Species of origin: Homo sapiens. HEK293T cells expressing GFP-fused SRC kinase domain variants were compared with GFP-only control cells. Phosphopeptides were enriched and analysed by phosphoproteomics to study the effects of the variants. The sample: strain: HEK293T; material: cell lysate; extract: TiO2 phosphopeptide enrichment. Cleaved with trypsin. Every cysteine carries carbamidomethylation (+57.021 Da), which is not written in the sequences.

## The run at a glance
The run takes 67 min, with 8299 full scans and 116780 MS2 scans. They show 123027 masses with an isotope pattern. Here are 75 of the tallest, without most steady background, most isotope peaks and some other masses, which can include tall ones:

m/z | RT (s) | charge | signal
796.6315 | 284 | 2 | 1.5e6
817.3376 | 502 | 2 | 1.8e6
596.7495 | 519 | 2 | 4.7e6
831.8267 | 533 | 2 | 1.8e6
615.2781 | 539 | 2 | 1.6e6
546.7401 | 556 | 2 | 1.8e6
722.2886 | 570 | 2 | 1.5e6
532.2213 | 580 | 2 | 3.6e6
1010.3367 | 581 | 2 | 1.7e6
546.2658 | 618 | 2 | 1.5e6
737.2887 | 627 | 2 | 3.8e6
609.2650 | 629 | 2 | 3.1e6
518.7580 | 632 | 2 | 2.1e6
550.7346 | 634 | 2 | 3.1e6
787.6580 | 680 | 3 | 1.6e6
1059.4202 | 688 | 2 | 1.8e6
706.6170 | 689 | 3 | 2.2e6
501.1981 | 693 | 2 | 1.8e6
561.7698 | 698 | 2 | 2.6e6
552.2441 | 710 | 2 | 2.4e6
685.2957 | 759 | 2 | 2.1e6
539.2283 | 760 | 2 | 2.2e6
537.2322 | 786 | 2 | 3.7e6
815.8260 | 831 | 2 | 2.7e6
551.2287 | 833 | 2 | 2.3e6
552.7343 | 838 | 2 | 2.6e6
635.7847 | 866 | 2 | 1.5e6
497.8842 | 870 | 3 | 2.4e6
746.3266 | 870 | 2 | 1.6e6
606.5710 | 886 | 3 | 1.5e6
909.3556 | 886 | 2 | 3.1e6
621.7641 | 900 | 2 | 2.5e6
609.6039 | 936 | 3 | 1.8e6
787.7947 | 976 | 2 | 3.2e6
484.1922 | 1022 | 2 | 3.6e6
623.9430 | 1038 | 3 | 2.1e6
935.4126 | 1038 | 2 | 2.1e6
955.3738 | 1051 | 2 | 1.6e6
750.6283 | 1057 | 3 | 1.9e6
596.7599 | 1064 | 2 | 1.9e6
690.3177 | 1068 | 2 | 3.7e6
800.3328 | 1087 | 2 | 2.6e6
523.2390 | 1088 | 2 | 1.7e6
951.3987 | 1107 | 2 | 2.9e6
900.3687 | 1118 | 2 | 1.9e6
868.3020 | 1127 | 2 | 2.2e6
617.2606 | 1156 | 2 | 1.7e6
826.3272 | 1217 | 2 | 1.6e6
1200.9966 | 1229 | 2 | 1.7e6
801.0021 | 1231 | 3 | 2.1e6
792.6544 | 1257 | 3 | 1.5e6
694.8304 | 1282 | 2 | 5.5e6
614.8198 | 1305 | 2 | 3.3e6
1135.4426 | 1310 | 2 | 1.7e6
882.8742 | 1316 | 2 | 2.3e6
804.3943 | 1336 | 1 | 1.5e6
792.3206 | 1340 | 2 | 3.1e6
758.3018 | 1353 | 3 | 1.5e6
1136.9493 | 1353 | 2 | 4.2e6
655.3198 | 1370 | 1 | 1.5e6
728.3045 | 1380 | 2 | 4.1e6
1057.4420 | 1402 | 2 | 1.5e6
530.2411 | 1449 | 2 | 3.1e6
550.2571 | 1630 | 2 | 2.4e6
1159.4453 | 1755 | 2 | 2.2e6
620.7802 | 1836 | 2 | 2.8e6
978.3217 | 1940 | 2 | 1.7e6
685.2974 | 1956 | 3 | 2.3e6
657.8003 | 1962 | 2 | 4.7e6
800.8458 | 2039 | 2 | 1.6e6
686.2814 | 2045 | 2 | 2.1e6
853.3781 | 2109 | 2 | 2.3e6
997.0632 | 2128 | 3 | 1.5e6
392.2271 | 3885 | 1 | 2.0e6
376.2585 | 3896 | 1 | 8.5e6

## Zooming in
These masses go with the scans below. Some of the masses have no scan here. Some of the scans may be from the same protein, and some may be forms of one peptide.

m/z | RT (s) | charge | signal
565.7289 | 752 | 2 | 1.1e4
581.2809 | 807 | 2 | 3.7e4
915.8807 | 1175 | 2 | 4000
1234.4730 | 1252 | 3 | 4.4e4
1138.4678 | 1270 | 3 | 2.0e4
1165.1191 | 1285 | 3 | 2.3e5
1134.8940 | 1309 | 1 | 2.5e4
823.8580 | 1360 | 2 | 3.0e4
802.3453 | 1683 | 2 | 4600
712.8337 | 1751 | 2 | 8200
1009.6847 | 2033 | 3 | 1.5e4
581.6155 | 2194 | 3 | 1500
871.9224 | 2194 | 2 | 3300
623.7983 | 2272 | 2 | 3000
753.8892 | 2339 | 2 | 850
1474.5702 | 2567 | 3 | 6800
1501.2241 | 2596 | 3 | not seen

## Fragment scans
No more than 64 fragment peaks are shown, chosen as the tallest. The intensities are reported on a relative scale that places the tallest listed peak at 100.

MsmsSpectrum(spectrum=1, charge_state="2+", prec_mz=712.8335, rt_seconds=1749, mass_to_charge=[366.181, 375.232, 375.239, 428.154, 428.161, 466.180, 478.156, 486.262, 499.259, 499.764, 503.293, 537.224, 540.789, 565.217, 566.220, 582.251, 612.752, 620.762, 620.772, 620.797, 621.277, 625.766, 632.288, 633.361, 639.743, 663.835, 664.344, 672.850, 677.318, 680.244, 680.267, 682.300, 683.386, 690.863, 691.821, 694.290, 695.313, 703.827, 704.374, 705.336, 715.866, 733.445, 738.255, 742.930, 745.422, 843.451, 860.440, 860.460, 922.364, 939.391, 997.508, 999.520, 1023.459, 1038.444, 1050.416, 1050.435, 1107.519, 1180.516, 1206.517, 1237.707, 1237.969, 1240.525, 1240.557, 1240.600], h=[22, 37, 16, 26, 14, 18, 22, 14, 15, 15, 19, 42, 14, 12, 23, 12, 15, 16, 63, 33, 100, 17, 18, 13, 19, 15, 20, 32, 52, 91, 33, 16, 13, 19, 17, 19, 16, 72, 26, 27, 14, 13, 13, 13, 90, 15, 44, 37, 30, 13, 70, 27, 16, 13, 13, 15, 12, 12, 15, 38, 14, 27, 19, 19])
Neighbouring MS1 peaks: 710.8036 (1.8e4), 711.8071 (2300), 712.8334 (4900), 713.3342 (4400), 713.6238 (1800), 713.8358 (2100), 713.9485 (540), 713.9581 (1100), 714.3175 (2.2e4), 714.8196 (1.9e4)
Candidate sequences: {"AIY[+79.9663]HDLEQSIR": "99%"}
Assigned peaks: 375.232 is y3, 428.161 is b3, 486.262 is y4-NH3, 499.259 is y8++, 499.764 is y8++ isotope, 503.293 is y4, 537.224 is a4, 565.217 is b4, 620.772 is y9++, 625.766 is b10++, 663.835 is p-H3PO4++, 677.318 is y10++, 680.244 is b5, 703.827 is p-H2O++, 745.422 is y6, 860.440 is y7, 922.364 is b7, 997.508 is y8, 1050.435 is b8, 1240.525 is y9

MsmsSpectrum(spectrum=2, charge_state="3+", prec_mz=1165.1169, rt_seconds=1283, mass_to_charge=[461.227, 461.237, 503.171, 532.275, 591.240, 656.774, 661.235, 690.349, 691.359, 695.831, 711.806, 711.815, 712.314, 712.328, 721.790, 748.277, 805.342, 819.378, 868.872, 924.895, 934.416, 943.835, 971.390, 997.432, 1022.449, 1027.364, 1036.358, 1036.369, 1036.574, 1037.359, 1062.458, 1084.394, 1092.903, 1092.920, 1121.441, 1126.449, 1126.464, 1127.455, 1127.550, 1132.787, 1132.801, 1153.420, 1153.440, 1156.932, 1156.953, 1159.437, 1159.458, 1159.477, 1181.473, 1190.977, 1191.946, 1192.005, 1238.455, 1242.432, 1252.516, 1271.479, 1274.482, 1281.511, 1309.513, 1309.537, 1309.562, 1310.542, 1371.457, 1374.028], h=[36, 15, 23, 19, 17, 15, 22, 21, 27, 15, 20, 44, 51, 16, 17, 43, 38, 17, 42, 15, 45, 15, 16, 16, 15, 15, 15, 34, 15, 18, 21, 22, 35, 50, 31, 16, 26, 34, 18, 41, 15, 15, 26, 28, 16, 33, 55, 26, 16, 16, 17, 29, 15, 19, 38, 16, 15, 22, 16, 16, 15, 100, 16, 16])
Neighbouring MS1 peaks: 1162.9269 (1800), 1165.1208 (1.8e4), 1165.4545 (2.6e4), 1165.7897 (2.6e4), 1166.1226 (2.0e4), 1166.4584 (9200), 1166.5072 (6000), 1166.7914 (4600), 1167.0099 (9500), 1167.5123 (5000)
Candidate sequences: {"EGGGDSSASS[+79.9663]PTEEEQEQGEIGACSDEGTAQEGK": "70%", "EGGGDSSASSPT[+79.9663]EEEQEQGEIGACSDEGTAQEGK": "15%", "EGGGDSSAS[+79.9663]SPTEEEQEQGEIGACSDEGTAQEGK": "10%"}
These differ only in where the modification sits.
Assigned peaks (best match): 461.237 is y4, 503.171 is b6, 532.275 is y5, 591.240 is y11++, 661.235 is b8, 690.349 is y7, 711.815 is y14++, 712.314 is y14++ isotope, 748.277 is b9, 819.378 is y8, 868.872 is y17++, 924.895 is y18-NH3++, 934.416 is y9, 997.432 is y19++, 1126.464 is y21++, 1159.437 is p-NH3+++, 1181.473 is y11, 1190.977 is y22++, 1242.432 is b13, 1252.516 is y12, 1281.511 is y24-NH3++, 1309.537 is y13, 1371.457 is b14

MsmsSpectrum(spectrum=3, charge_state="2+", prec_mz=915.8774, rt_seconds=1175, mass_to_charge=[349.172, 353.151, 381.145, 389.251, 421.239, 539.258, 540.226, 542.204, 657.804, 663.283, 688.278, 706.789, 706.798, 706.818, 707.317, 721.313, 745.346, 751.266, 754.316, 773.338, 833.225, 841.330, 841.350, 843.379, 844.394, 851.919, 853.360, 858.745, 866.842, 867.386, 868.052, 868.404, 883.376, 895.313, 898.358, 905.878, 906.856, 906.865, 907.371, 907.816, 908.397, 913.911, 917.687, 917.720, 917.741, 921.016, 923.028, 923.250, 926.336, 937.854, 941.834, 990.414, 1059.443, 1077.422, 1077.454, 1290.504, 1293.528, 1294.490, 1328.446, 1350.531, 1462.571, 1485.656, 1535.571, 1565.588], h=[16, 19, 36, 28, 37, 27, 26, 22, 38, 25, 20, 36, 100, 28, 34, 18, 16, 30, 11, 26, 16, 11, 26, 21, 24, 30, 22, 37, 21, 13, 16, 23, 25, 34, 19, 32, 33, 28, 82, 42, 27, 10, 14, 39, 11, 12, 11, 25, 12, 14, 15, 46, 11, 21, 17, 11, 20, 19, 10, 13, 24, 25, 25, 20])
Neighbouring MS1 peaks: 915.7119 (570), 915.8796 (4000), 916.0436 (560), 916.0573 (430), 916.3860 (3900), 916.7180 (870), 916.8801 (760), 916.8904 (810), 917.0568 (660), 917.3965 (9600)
Candidate sequences: {"GAHSQGESSPCTY[+79.9663]ITR": "90%"}
Assigned peaks: 353.151 is b4, 389.251 is y3, 754.316 is b8, 841.350 is b9, 906.865 is p-H2O++, 907.371 is p-NH3++, 990.414 is y7, 1059.443 is y8-H2O, 1077.454 is y8, 1293.528 is y10, 1350.531 is y11

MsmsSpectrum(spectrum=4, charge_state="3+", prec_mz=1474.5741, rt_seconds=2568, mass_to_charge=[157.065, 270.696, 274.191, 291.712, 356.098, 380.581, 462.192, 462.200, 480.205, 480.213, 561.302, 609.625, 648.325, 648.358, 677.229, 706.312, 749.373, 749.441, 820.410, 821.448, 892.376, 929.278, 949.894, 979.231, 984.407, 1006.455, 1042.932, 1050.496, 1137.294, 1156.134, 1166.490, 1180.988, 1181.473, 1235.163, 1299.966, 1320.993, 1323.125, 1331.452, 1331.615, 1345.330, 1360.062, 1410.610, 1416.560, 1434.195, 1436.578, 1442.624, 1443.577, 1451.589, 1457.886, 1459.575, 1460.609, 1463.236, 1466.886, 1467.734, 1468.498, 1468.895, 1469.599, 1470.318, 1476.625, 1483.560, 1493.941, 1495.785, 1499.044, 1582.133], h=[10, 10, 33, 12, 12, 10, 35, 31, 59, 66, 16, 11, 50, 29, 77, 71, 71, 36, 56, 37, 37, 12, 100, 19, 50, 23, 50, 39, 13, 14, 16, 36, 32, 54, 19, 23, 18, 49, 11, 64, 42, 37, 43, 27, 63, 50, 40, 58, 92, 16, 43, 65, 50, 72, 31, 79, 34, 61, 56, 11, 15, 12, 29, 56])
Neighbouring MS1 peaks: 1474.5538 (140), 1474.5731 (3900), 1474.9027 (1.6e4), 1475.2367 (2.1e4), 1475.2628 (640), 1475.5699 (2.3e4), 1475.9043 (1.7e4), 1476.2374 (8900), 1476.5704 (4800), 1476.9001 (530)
Candidate sequences: {"TQSYPTDWSDDESNNPFSSTDANGDS[+79.9663]NPFDDDATSGTEVR": "20%", "TQSYPTDWSDDES[+79.9663]NNPFSSTDANGDSNPFDDDATSGTEVR": "10%", "TQSYPTDWS[+79.9663]DDESNNPFSSTDANGDSNPFDDDATSGTEVR": "10%"}
These differ only in where the modification sits.
Assigned peaks (best match): 462.200 is b4-H2O, 480.205 is b4, 561.302 is y5, 648.325 is y6, 749.373 is y7, 820.410 is y8, 1181.473 is b10, 1468.895 is p-NH3+++

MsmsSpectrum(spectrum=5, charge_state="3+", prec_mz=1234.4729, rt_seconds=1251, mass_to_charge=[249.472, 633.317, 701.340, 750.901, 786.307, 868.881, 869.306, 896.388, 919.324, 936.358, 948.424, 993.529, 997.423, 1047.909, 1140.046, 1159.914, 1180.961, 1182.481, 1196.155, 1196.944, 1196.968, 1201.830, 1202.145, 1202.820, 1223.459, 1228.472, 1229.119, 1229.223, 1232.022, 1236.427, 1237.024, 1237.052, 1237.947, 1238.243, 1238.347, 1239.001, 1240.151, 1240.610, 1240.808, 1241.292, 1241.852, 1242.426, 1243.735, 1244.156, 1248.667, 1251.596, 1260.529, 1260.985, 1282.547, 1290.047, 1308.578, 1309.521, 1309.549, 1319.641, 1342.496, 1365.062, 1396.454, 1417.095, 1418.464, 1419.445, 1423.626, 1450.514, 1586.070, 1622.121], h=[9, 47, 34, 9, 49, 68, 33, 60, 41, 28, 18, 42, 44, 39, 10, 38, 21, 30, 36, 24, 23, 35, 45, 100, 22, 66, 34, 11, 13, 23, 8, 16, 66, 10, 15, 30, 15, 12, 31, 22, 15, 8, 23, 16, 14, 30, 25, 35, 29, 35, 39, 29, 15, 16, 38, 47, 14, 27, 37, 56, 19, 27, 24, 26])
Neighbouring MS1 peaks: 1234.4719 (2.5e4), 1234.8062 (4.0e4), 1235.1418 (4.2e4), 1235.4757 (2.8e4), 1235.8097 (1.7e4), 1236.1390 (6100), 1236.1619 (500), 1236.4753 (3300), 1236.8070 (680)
Candidate sequences: {"KEGGGDS[+79.9663]SASS[+79.9663]PTEEEQEQGEIGACSDEGTAQEGK": "30%", "KEGGGDSS[+79.9663]ASS[+79.9663]PTEEEQEQGEIGACSDEGTAQEGK": "15%", "KEGGGDS[+79.9663]SAS[+79.9663]SPTEEEQEQGEIGACSDEGTAQEGK": "5%"}
These differ only in where the modification sits.
Assigned peaks (best match): 633.317 is y6, 868.881 is y17++, 869.306 is b9, 997.423 is y19++, 1182.481 is y22-NH3++, 1196.944 is b22++, 1201.830 is p-H3PO4+++, 1223.459 is b13-H3PO4, 1228.472 is p-H2O+++, 1260.985 is b24++, 1290.047 is y24++, 1309.521 is y13

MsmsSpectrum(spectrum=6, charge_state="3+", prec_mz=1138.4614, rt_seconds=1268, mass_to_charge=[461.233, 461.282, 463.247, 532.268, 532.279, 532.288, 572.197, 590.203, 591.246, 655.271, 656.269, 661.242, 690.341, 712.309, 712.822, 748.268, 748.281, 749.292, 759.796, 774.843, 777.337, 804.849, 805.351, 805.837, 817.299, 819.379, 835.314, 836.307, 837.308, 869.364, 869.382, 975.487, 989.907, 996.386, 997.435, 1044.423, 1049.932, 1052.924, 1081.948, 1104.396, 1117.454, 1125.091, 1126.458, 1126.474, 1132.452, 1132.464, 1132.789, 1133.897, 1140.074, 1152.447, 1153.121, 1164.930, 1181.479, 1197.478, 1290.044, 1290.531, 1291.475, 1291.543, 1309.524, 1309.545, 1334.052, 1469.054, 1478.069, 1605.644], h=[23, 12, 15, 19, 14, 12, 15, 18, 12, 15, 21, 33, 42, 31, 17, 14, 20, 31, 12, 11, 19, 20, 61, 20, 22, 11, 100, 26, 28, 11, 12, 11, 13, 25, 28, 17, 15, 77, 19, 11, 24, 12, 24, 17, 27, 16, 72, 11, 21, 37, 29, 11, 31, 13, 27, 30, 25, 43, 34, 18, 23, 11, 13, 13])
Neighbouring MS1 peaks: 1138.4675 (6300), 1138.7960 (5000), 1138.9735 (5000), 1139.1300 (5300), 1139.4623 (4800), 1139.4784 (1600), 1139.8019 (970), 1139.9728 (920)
Candidate sequences: {"EGGGDSSASSPTEEEQEQGEIGACSDEGTAQEGK": "90%"}
Assigned peaks: 461.233 is y4, 532.268 is y5, 572.197 is b7-H2O, 590.203 is b7, 591.246 is y11++, 655.271 is y13++, 661.242 is b8, 690.341 is y7, 748.268 is b9, 804.849 is y16++, 817.299 is b10-H2O, 819.379 is y8, 835.314 is b10, 997.435 is y19++, 1052.924 is y20-H2O++, 1117.454 is y21-H2O++, 1126.474 is y21++, 1132.452 is p-H2O+++, 1132.789 is p-NH3+++, 1181.479 is y11, 1290.044 is y24++, 1291.475 is b14, 1291.543 is y13-H2O, 1309.524 is y13, 1605.644 is y32-NH3++

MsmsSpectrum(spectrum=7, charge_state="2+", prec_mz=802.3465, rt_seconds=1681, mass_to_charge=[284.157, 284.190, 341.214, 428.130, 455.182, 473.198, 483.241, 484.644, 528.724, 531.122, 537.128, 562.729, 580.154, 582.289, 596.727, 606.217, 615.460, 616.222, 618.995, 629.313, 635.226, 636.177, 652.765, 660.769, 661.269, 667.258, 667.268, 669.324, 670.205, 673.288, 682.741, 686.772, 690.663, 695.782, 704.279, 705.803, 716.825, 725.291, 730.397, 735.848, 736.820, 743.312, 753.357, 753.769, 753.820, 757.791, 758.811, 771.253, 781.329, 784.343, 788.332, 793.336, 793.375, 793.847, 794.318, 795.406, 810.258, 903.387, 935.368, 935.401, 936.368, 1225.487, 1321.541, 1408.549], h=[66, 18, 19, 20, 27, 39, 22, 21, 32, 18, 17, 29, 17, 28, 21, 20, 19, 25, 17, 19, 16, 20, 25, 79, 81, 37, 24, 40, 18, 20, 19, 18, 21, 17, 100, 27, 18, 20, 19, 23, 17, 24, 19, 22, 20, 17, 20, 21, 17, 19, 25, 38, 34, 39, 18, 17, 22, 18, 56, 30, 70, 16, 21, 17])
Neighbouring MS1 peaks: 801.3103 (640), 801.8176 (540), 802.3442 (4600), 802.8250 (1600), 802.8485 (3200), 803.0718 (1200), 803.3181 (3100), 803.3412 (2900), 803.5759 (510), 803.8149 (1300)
Candidate sequences: {"PVSPNSSPFGTDY[+79.9663]R": "35%", "PVSPNSSPFGT[+79.9663]DYR": "10%"}
These differ only in where the modification sits.
Assigned peaks (best match): 284.157 is b3, 582.289 is b6, 616.222 is y4-H2O, 660.769 is y11++, 661.269 is y11++ isotope, 669.324 is b7, 704.279 is y12++, 753.357 is p-H3PO4++, 753.820 is y13++, 793.336 is p-H2O++, 935.368 is y7

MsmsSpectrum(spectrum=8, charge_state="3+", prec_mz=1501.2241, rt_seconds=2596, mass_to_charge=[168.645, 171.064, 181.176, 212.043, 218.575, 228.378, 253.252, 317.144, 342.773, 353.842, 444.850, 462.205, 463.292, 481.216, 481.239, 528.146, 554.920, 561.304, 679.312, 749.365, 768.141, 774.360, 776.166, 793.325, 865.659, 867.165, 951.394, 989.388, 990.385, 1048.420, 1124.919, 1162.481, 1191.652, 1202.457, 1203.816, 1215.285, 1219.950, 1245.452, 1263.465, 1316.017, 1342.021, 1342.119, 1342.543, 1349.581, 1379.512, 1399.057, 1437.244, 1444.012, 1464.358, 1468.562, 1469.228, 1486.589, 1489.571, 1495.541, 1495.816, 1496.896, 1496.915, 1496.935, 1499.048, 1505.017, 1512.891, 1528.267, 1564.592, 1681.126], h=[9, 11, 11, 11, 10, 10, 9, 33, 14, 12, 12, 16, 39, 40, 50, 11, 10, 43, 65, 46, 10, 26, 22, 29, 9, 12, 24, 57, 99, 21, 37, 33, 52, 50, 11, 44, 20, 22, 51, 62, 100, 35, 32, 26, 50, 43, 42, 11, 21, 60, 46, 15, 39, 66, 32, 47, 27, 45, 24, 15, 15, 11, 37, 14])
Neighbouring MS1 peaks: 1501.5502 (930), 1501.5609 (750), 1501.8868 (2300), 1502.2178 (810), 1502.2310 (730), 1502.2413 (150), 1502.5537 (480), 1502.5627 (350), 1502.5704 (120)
Candidate sequences: {"TQSYPTDWS[+79.9663]DDESNNPFSSTDANGDSNPFDDDATS[+79.9663]GTEVR": "10%", "TQSYPTDWSDDESNNPFSSTDANGDS[+79.9663]NPFDDDATS[+79.9663]GTEVR": "10%", "TQSYPTDWS[+79.9663]DDESNNPFSSTDANGDSNPFDDDAT[+79.9663]SGTEVR": "5%"}
These differ only in where the modification sits.
Assigned peaks (best match): 317.144 is b3, 462.205 is b4-H2O, 561.304 is y5, 793.325 is b7, 1048.420 is b9-H3PO4, 1245.452 is y11, 1349.581 is y26-H3PO4++, 1468.562 is p-H3PO4+++, 1489.571 is y13, 1495.541 is p-NH3+++, 1499.048 is y28++

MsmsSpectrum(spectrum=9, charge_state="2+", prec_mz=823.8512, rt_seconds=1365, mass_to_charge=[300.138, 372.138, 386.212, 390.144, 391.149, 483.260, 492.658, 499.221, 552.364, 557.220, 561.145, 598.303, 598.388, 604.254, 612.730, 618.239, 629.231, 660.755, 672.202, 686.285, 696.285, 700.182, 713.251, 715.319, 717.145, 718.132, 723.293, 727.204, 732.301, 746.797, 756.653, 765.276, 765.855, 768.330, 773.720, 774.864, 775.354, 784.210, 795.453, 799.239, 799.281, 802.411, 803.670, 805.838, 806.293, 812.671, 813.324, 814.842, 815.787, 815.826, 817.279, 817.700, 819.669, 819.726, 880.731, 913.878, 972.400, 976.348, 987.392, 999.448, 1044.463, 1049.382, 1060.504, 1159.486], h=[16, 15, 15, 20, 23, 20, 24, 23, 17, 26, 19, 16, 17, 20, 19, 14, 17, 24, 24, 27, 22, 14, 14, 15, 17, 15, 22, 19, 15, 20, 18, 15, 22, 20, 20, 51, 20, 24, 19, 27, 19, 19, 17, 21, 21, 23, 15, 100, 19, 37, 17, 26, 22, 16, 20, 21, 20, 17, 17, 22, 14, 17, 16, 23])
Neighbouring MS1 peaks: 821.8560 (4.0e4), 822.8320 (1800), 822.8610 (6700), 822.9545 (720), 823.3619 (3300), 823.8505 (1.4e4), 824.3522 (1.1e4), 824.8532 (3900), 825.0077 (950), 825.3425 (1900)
Candidate sequences: {"RTQIVYS[+79.9663]DDVY[+79.9663]K": "60%", "RT[+79.9663]QIVYSDDVY[+79.9663]K": "15%", "RTQIVY[+79.9663]SDDVY[+79.9663]K": "10%"}
These differ only in where the modification sits.
Assigned peaks (best match): 386.212 is b3, 390.144 is y2, 774.864 is p-H3PO4++, 814.842 is p-H2O++, 1060.504 is b9-H3PO4

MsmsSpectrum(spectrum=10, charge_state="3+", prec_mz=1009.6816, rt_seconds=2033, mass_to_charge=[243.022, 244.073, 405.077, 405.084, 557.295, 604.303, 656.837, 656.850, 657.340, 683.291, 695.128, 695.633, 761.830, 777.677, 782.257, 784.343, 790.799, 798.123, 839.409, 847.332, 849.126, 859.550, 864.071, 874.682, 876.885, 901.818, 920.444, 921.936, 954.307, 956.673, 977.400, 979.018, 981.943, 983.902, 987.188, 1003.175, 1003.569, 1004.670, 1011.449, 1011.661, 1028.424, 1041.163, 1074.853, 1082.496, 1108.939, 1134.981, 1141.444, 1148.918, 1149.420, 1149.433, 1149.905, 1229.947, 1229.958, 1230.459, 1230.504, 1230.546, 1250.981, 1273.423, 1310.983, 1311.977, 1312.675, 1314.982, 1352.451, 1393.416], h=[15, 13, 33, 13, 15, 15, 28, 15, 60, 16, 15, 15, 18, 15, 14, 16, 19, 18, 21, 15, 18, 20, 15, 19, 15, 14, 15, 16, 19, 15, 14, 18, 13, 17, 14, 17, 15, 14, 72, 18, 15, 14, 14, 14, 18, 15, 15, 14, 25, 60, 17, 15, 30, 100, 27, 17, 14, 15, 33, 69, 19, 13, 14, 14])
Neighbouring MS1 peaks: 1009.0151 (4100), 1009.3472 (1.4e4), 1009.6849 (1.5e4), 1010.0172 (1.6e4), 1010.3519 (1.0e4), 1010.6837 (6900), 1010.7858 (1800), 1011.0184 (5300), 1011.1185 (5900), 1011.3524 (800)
Candidate sequences: no reliable match

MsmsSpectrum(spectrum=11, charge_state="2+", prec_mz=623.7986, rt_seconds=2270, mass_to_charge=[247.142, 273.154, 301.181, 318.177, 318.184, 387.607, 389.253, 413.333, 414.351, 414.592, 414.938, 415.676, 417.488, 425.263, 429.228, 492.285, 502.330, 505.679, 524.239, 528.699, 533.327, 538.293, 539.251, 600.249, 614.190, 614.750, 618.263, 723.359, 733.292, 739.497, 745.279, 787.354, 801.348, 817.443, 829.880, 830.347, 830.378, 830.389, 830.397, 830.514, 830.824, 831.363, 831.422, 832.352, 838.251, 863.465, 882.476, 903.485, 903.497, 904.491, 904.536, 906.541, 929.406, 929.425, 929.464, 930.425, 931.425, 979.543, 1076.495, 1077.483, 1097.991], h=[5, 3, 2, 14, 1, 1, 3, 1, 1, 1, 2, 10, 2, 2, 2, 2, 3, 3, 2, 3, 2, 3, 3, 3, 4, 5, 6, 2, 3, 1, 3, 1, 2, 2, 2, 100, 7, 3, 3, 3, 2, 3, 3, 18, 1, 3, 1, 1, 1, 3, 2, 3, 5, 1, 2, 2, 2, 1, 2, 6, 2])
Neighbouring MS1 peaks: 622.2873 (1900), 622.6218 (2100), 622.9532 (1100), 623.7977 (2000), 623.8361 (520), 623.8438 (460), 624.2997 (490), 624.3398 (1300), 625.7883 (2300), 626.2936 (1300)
Candidate sequences: {"AVFVPDIY[+79.9663]SR": "90%", "AVFVPDIYS[+79.9663]R": "5%"}
These differ only in where the modification sits.
Assigned peaks (best match): 318.184 is b3, 415.676 is y6++, 600.249 is y4-H2O, 618.263 is y4, 733.292 is y5, 830.347 is y6, 929.406 is y7, 1076.495 is y8

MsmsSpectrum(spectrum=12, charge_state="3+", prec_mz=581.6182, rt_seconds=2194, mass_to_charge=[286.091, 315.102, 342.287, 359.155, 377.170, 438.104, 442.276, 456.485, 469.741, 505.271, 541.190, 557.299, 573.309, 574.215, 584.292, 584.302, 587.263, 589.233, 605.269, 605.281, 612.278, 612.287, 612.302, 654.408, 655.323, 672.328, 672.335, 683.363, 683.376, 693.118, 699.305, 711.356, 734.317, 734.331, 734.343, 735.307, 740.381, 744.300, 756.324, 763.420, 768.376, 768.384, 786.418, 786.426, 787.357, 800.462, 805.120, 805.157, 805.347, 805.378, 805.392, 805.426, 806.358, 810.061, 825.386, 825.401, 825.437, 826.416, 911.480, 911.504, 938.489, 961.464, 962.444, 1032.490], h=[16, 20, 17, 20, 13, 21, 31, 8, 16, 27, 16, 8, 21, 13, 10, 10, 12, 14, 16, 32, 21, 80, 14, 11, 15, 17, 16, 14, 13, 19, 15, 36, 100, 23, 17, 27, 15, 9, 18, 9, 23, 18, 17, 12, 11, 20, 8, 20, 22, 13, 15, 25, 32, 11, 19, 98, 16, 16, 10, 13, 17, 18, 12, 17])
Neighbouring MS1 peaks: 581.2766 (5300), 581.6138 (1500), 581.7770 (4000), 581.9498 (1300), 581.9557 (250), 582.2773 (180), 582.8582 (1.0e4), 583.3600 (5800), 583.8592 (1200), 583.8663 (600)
Candidate sequences: {"RVLY[+79.9663]VGGLAEEVDDK": "99%"}
Assigned peaks: 359.155 is y3-H2O, 377.170 is y3, 469.741 is b8++, 505.271 is b9++, 584.292 is a4, 587.263 is y5-H2O, 605.281 is y5, 612.287 is b4, 683.363 is a5, 711.356 is b5, 734.317 is y6, 740.381 is a6, 768.384 is b6, 787.357 is y7-H2O, 805.347 is y7, 825.401 is b7, 938.489 is b8, 1032.490 is y10

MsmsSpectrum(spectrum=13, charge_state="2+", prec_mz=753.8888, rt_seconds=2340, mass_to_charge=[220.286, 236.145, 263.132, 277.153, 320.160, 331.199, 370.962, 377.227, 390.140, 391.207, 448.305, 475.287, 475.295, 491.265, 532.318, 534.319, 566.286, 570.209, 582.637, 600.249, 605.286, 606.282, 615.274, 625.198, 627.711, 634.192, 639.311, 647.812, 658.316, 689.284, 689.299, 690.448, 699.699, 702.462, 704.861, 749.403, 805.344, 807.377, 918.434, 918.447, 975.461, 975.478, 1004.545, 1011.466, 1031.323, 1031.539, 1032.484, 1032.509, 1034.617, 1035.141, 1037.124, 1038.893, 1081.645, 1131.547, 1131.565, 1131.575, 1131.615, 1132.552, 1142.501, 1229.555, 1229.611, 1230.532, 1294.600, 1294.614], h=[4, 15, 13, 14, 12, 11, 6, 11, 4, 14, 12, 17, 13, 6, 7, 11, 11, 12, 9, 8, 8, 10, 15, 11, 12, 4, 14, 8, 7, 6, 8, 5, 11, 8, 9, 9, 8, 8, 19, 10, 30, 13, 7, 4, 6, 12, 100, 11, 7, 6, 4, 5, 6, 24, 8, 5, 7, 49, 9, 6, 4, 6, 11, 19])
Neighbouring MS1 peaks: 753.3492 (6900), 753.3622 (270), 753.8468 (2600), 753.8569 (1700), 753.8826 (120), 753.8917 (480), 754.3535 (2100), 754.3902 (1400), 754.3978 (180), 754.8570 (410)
Against scan 12, this peptide measures about 236.07 Da lighter. The peaks in common include scan 12's y5, y7 and y10. Shifted by that mass: scan 12's b5 to 475.295 (b4 here), b6 to 532.318 (b5 here).
Candidate sequences: {"VLYVGGLAEEVDDK": "99%"}
Assigned peaks: 320.160 is YVG internal, 475.295 is b4, 532.318 is b5, 566.286 is y11++, 605.286 is y5, 647.812 is y12++, 805.344 is y7, 918.447 is y8, 975.461 is y9, 1031.539 is b10, 1032.484 is y10, 1131.547 is y11, 1294.614 is y12

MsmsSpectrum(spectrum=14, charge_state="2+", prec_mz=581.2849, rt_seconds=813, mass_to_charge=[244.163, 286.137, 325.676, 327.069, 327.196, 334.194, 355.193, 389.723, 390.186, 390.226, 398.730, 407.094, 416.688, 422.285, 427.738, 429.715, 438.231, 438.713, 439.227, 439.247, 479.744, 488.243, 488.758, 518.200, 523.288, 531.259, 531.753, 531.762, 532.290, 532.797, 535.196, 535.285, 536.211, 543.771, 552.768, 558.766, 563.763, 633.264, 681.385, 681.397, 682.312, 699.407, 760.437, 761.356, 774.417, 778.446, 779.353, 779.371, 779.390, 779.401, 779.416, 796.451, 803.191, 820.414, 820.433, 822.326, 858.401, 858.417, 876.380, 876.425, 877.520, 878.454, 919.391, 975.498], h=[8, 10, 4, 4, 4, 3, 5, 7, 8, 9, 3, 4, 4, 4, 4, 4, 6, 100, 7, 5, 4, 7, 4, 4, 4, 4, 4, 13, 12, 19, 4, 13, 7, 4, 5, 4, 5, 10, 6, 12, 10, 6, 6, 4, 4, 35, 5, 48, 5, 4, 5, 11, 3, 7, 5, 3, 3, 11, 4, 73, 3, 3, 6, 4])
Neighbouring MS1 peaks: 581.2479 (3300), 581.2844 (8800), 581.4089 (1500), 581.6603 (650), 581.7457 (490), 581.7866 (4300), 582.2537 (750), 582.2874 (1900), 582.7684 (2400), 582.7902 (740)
Candidate sequences: {"GEVPPKET[+79.9663]PK": "99%"}
Assigned peaks: 244.163 is y2, 286.137 is b3, 327.196 is y3-H3PO4, 355.193 is PKE internal, 389.723 is y7-H3PO4++, 390.186 is y6++, 429.715 is y7-H2O++, 438.713 is y7++, 479.744 is y8-NH3++, 488.243 is y8++, 532.290 is p-H3PO4++, 536.211 is y4-H2O, 543.771 is y9-H2O++, 552.768 is y9++, 633.264 is PPKET[+79.9663] internal, 681.397 is y6-H3PO4, 682.312 is y5, 761.356 is y6-H2O, 778.446 is y7-H3PO4, 779.371 is y6, 820.414 is b8-H3PO4, 858.417 is y7-H2O, 876.425 is y7, 877.520 is y8-H3PO4, 975.498 is y8

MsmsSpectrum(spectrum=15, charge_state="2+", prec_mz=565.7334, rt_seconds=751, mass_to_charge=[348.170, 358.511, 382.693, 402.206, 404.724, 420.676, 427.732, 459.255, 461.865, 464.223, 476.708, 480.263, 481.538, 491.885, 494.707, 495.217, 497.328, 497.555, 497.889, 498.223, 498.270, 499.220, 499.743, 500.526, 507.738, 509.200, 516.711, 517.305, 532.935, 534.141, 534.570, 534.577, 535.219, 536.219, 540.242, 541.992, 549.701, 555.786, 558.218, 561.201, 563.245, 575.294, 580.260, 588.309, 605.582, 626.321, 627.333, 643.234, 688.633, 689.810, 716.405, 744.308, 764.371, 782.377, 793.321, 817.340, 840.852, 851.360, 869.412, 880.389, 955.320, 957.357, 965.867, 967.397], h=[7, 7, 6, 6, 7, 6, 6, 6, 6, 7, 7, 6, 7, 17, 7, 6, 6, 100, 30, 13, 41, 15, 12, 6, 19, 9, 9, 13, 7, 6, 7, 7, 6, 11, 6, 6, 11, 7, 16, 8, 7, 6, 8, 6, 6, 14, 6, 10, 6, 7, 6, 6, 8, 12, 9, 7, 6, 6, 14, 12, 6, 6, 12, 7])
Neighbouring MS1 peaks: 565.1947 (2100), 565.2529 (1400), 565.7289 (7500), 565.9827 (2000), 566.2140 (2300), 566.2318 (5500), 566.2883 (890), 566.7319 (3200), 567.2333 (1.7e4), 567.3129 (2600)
Candidate sequences: {"YSSS[+79.9663]QPEPR": "85%", "YSS[+79.9663]SQPEPR": "10%"}
These differ only in where the modification sits.
Assigned peaks (best match): 348.170 is y6-H3PO4++, 480.263 is y4-H2O, 498.270 is y4, 535.219 is b5-H3PO4, 626.321 is y5, 782.377 is y7-H3PO4, 793.321 is y6, 869.412 is y8-H3PO4, 967.397 is y8

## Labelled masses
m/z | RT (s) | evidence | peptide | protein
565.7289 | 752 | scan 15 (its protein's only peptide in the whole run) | YSSS[+79.9663]QPEPR (site uncertain) | CHEK1 (rests on one peptide)
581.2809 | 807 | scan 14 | GEVPPKET[+79.9663]PK | MARCKSL1
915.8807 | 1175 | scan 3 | GAHSQGESSPCTY[+79.9663]ITR | KMT5B
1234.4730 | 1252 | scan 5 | KEGGGDS[+79.9663]SASS[+79.9663]PTEEEQEQGEIGACSDEGTAQEGK (only a guess) | MARCKSL1, if the peptide is right
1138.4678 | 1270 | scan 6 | EGGGDSSASSPTEEEQEQGEIGACSDEGTAQEGK | MARCKSL1
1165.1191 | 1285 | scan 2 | EGGGDSSASS[+79.9663]PTEEEQEQGEIGACSDEGTAQEGK (site uncertain) | MARCKSL1
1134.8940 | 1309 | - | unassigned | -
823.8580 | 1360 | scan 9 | RTQIVYS[+79.9663]DDVY[+79.9663]K (site uncertain) | NELFE
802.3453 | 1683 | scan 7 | PVSPNSSPFGTDY[+79.9663]R (only a guess) | CTTNBP2NL, if the peptide is right
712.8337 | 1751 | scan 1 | AIY[+79.9663]HDLEQSIR | PACSIN2
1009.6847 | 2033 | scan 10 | unassigned | -
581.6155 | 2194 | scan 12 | RVLY[+79.9663]VGGLAEEVDDK | PPIE
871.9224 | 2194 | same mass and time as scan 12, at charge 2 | RVLY[+79.9663]VGGLAEEVDDK | PPIE
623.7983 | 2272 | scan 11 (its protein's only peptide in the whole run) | AVFVPDIY[+79.9663]SR (site uncertain) | UFL1 (rests on one peptide)
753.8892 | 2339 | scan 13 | VLYVGGLAEEVDDK | PPIE
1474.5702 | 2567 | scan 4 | TQSYPTDWSDDESNNPFSSTDANGDS[+79.9663]NPFDDDATSGTEVR (only a guess) | PACSIN2, if the peptide is right
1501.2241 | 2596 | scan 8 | TQSYPTDWS[+79.9663]DDESNNPFSSTDANGDSNPFDDDATS[+79.9663]GTEVR (only a guess) | PACSIN2, if the peptide is right

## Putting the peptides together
- Scans 2, 6 and 14: 2 peptides of MARCKS-related protein (MARCKSL1, P49006). These scans cover residues 78-87 and 111-144 of its 195 residues. Scan 5 may belong here too.
- Scans 12 and 13: 2 peptides of Peptidyl-prolyl cis-trans isomerase E (PPIE, Q9UNP9). These scans cover residues 6-20 of its 301 residues.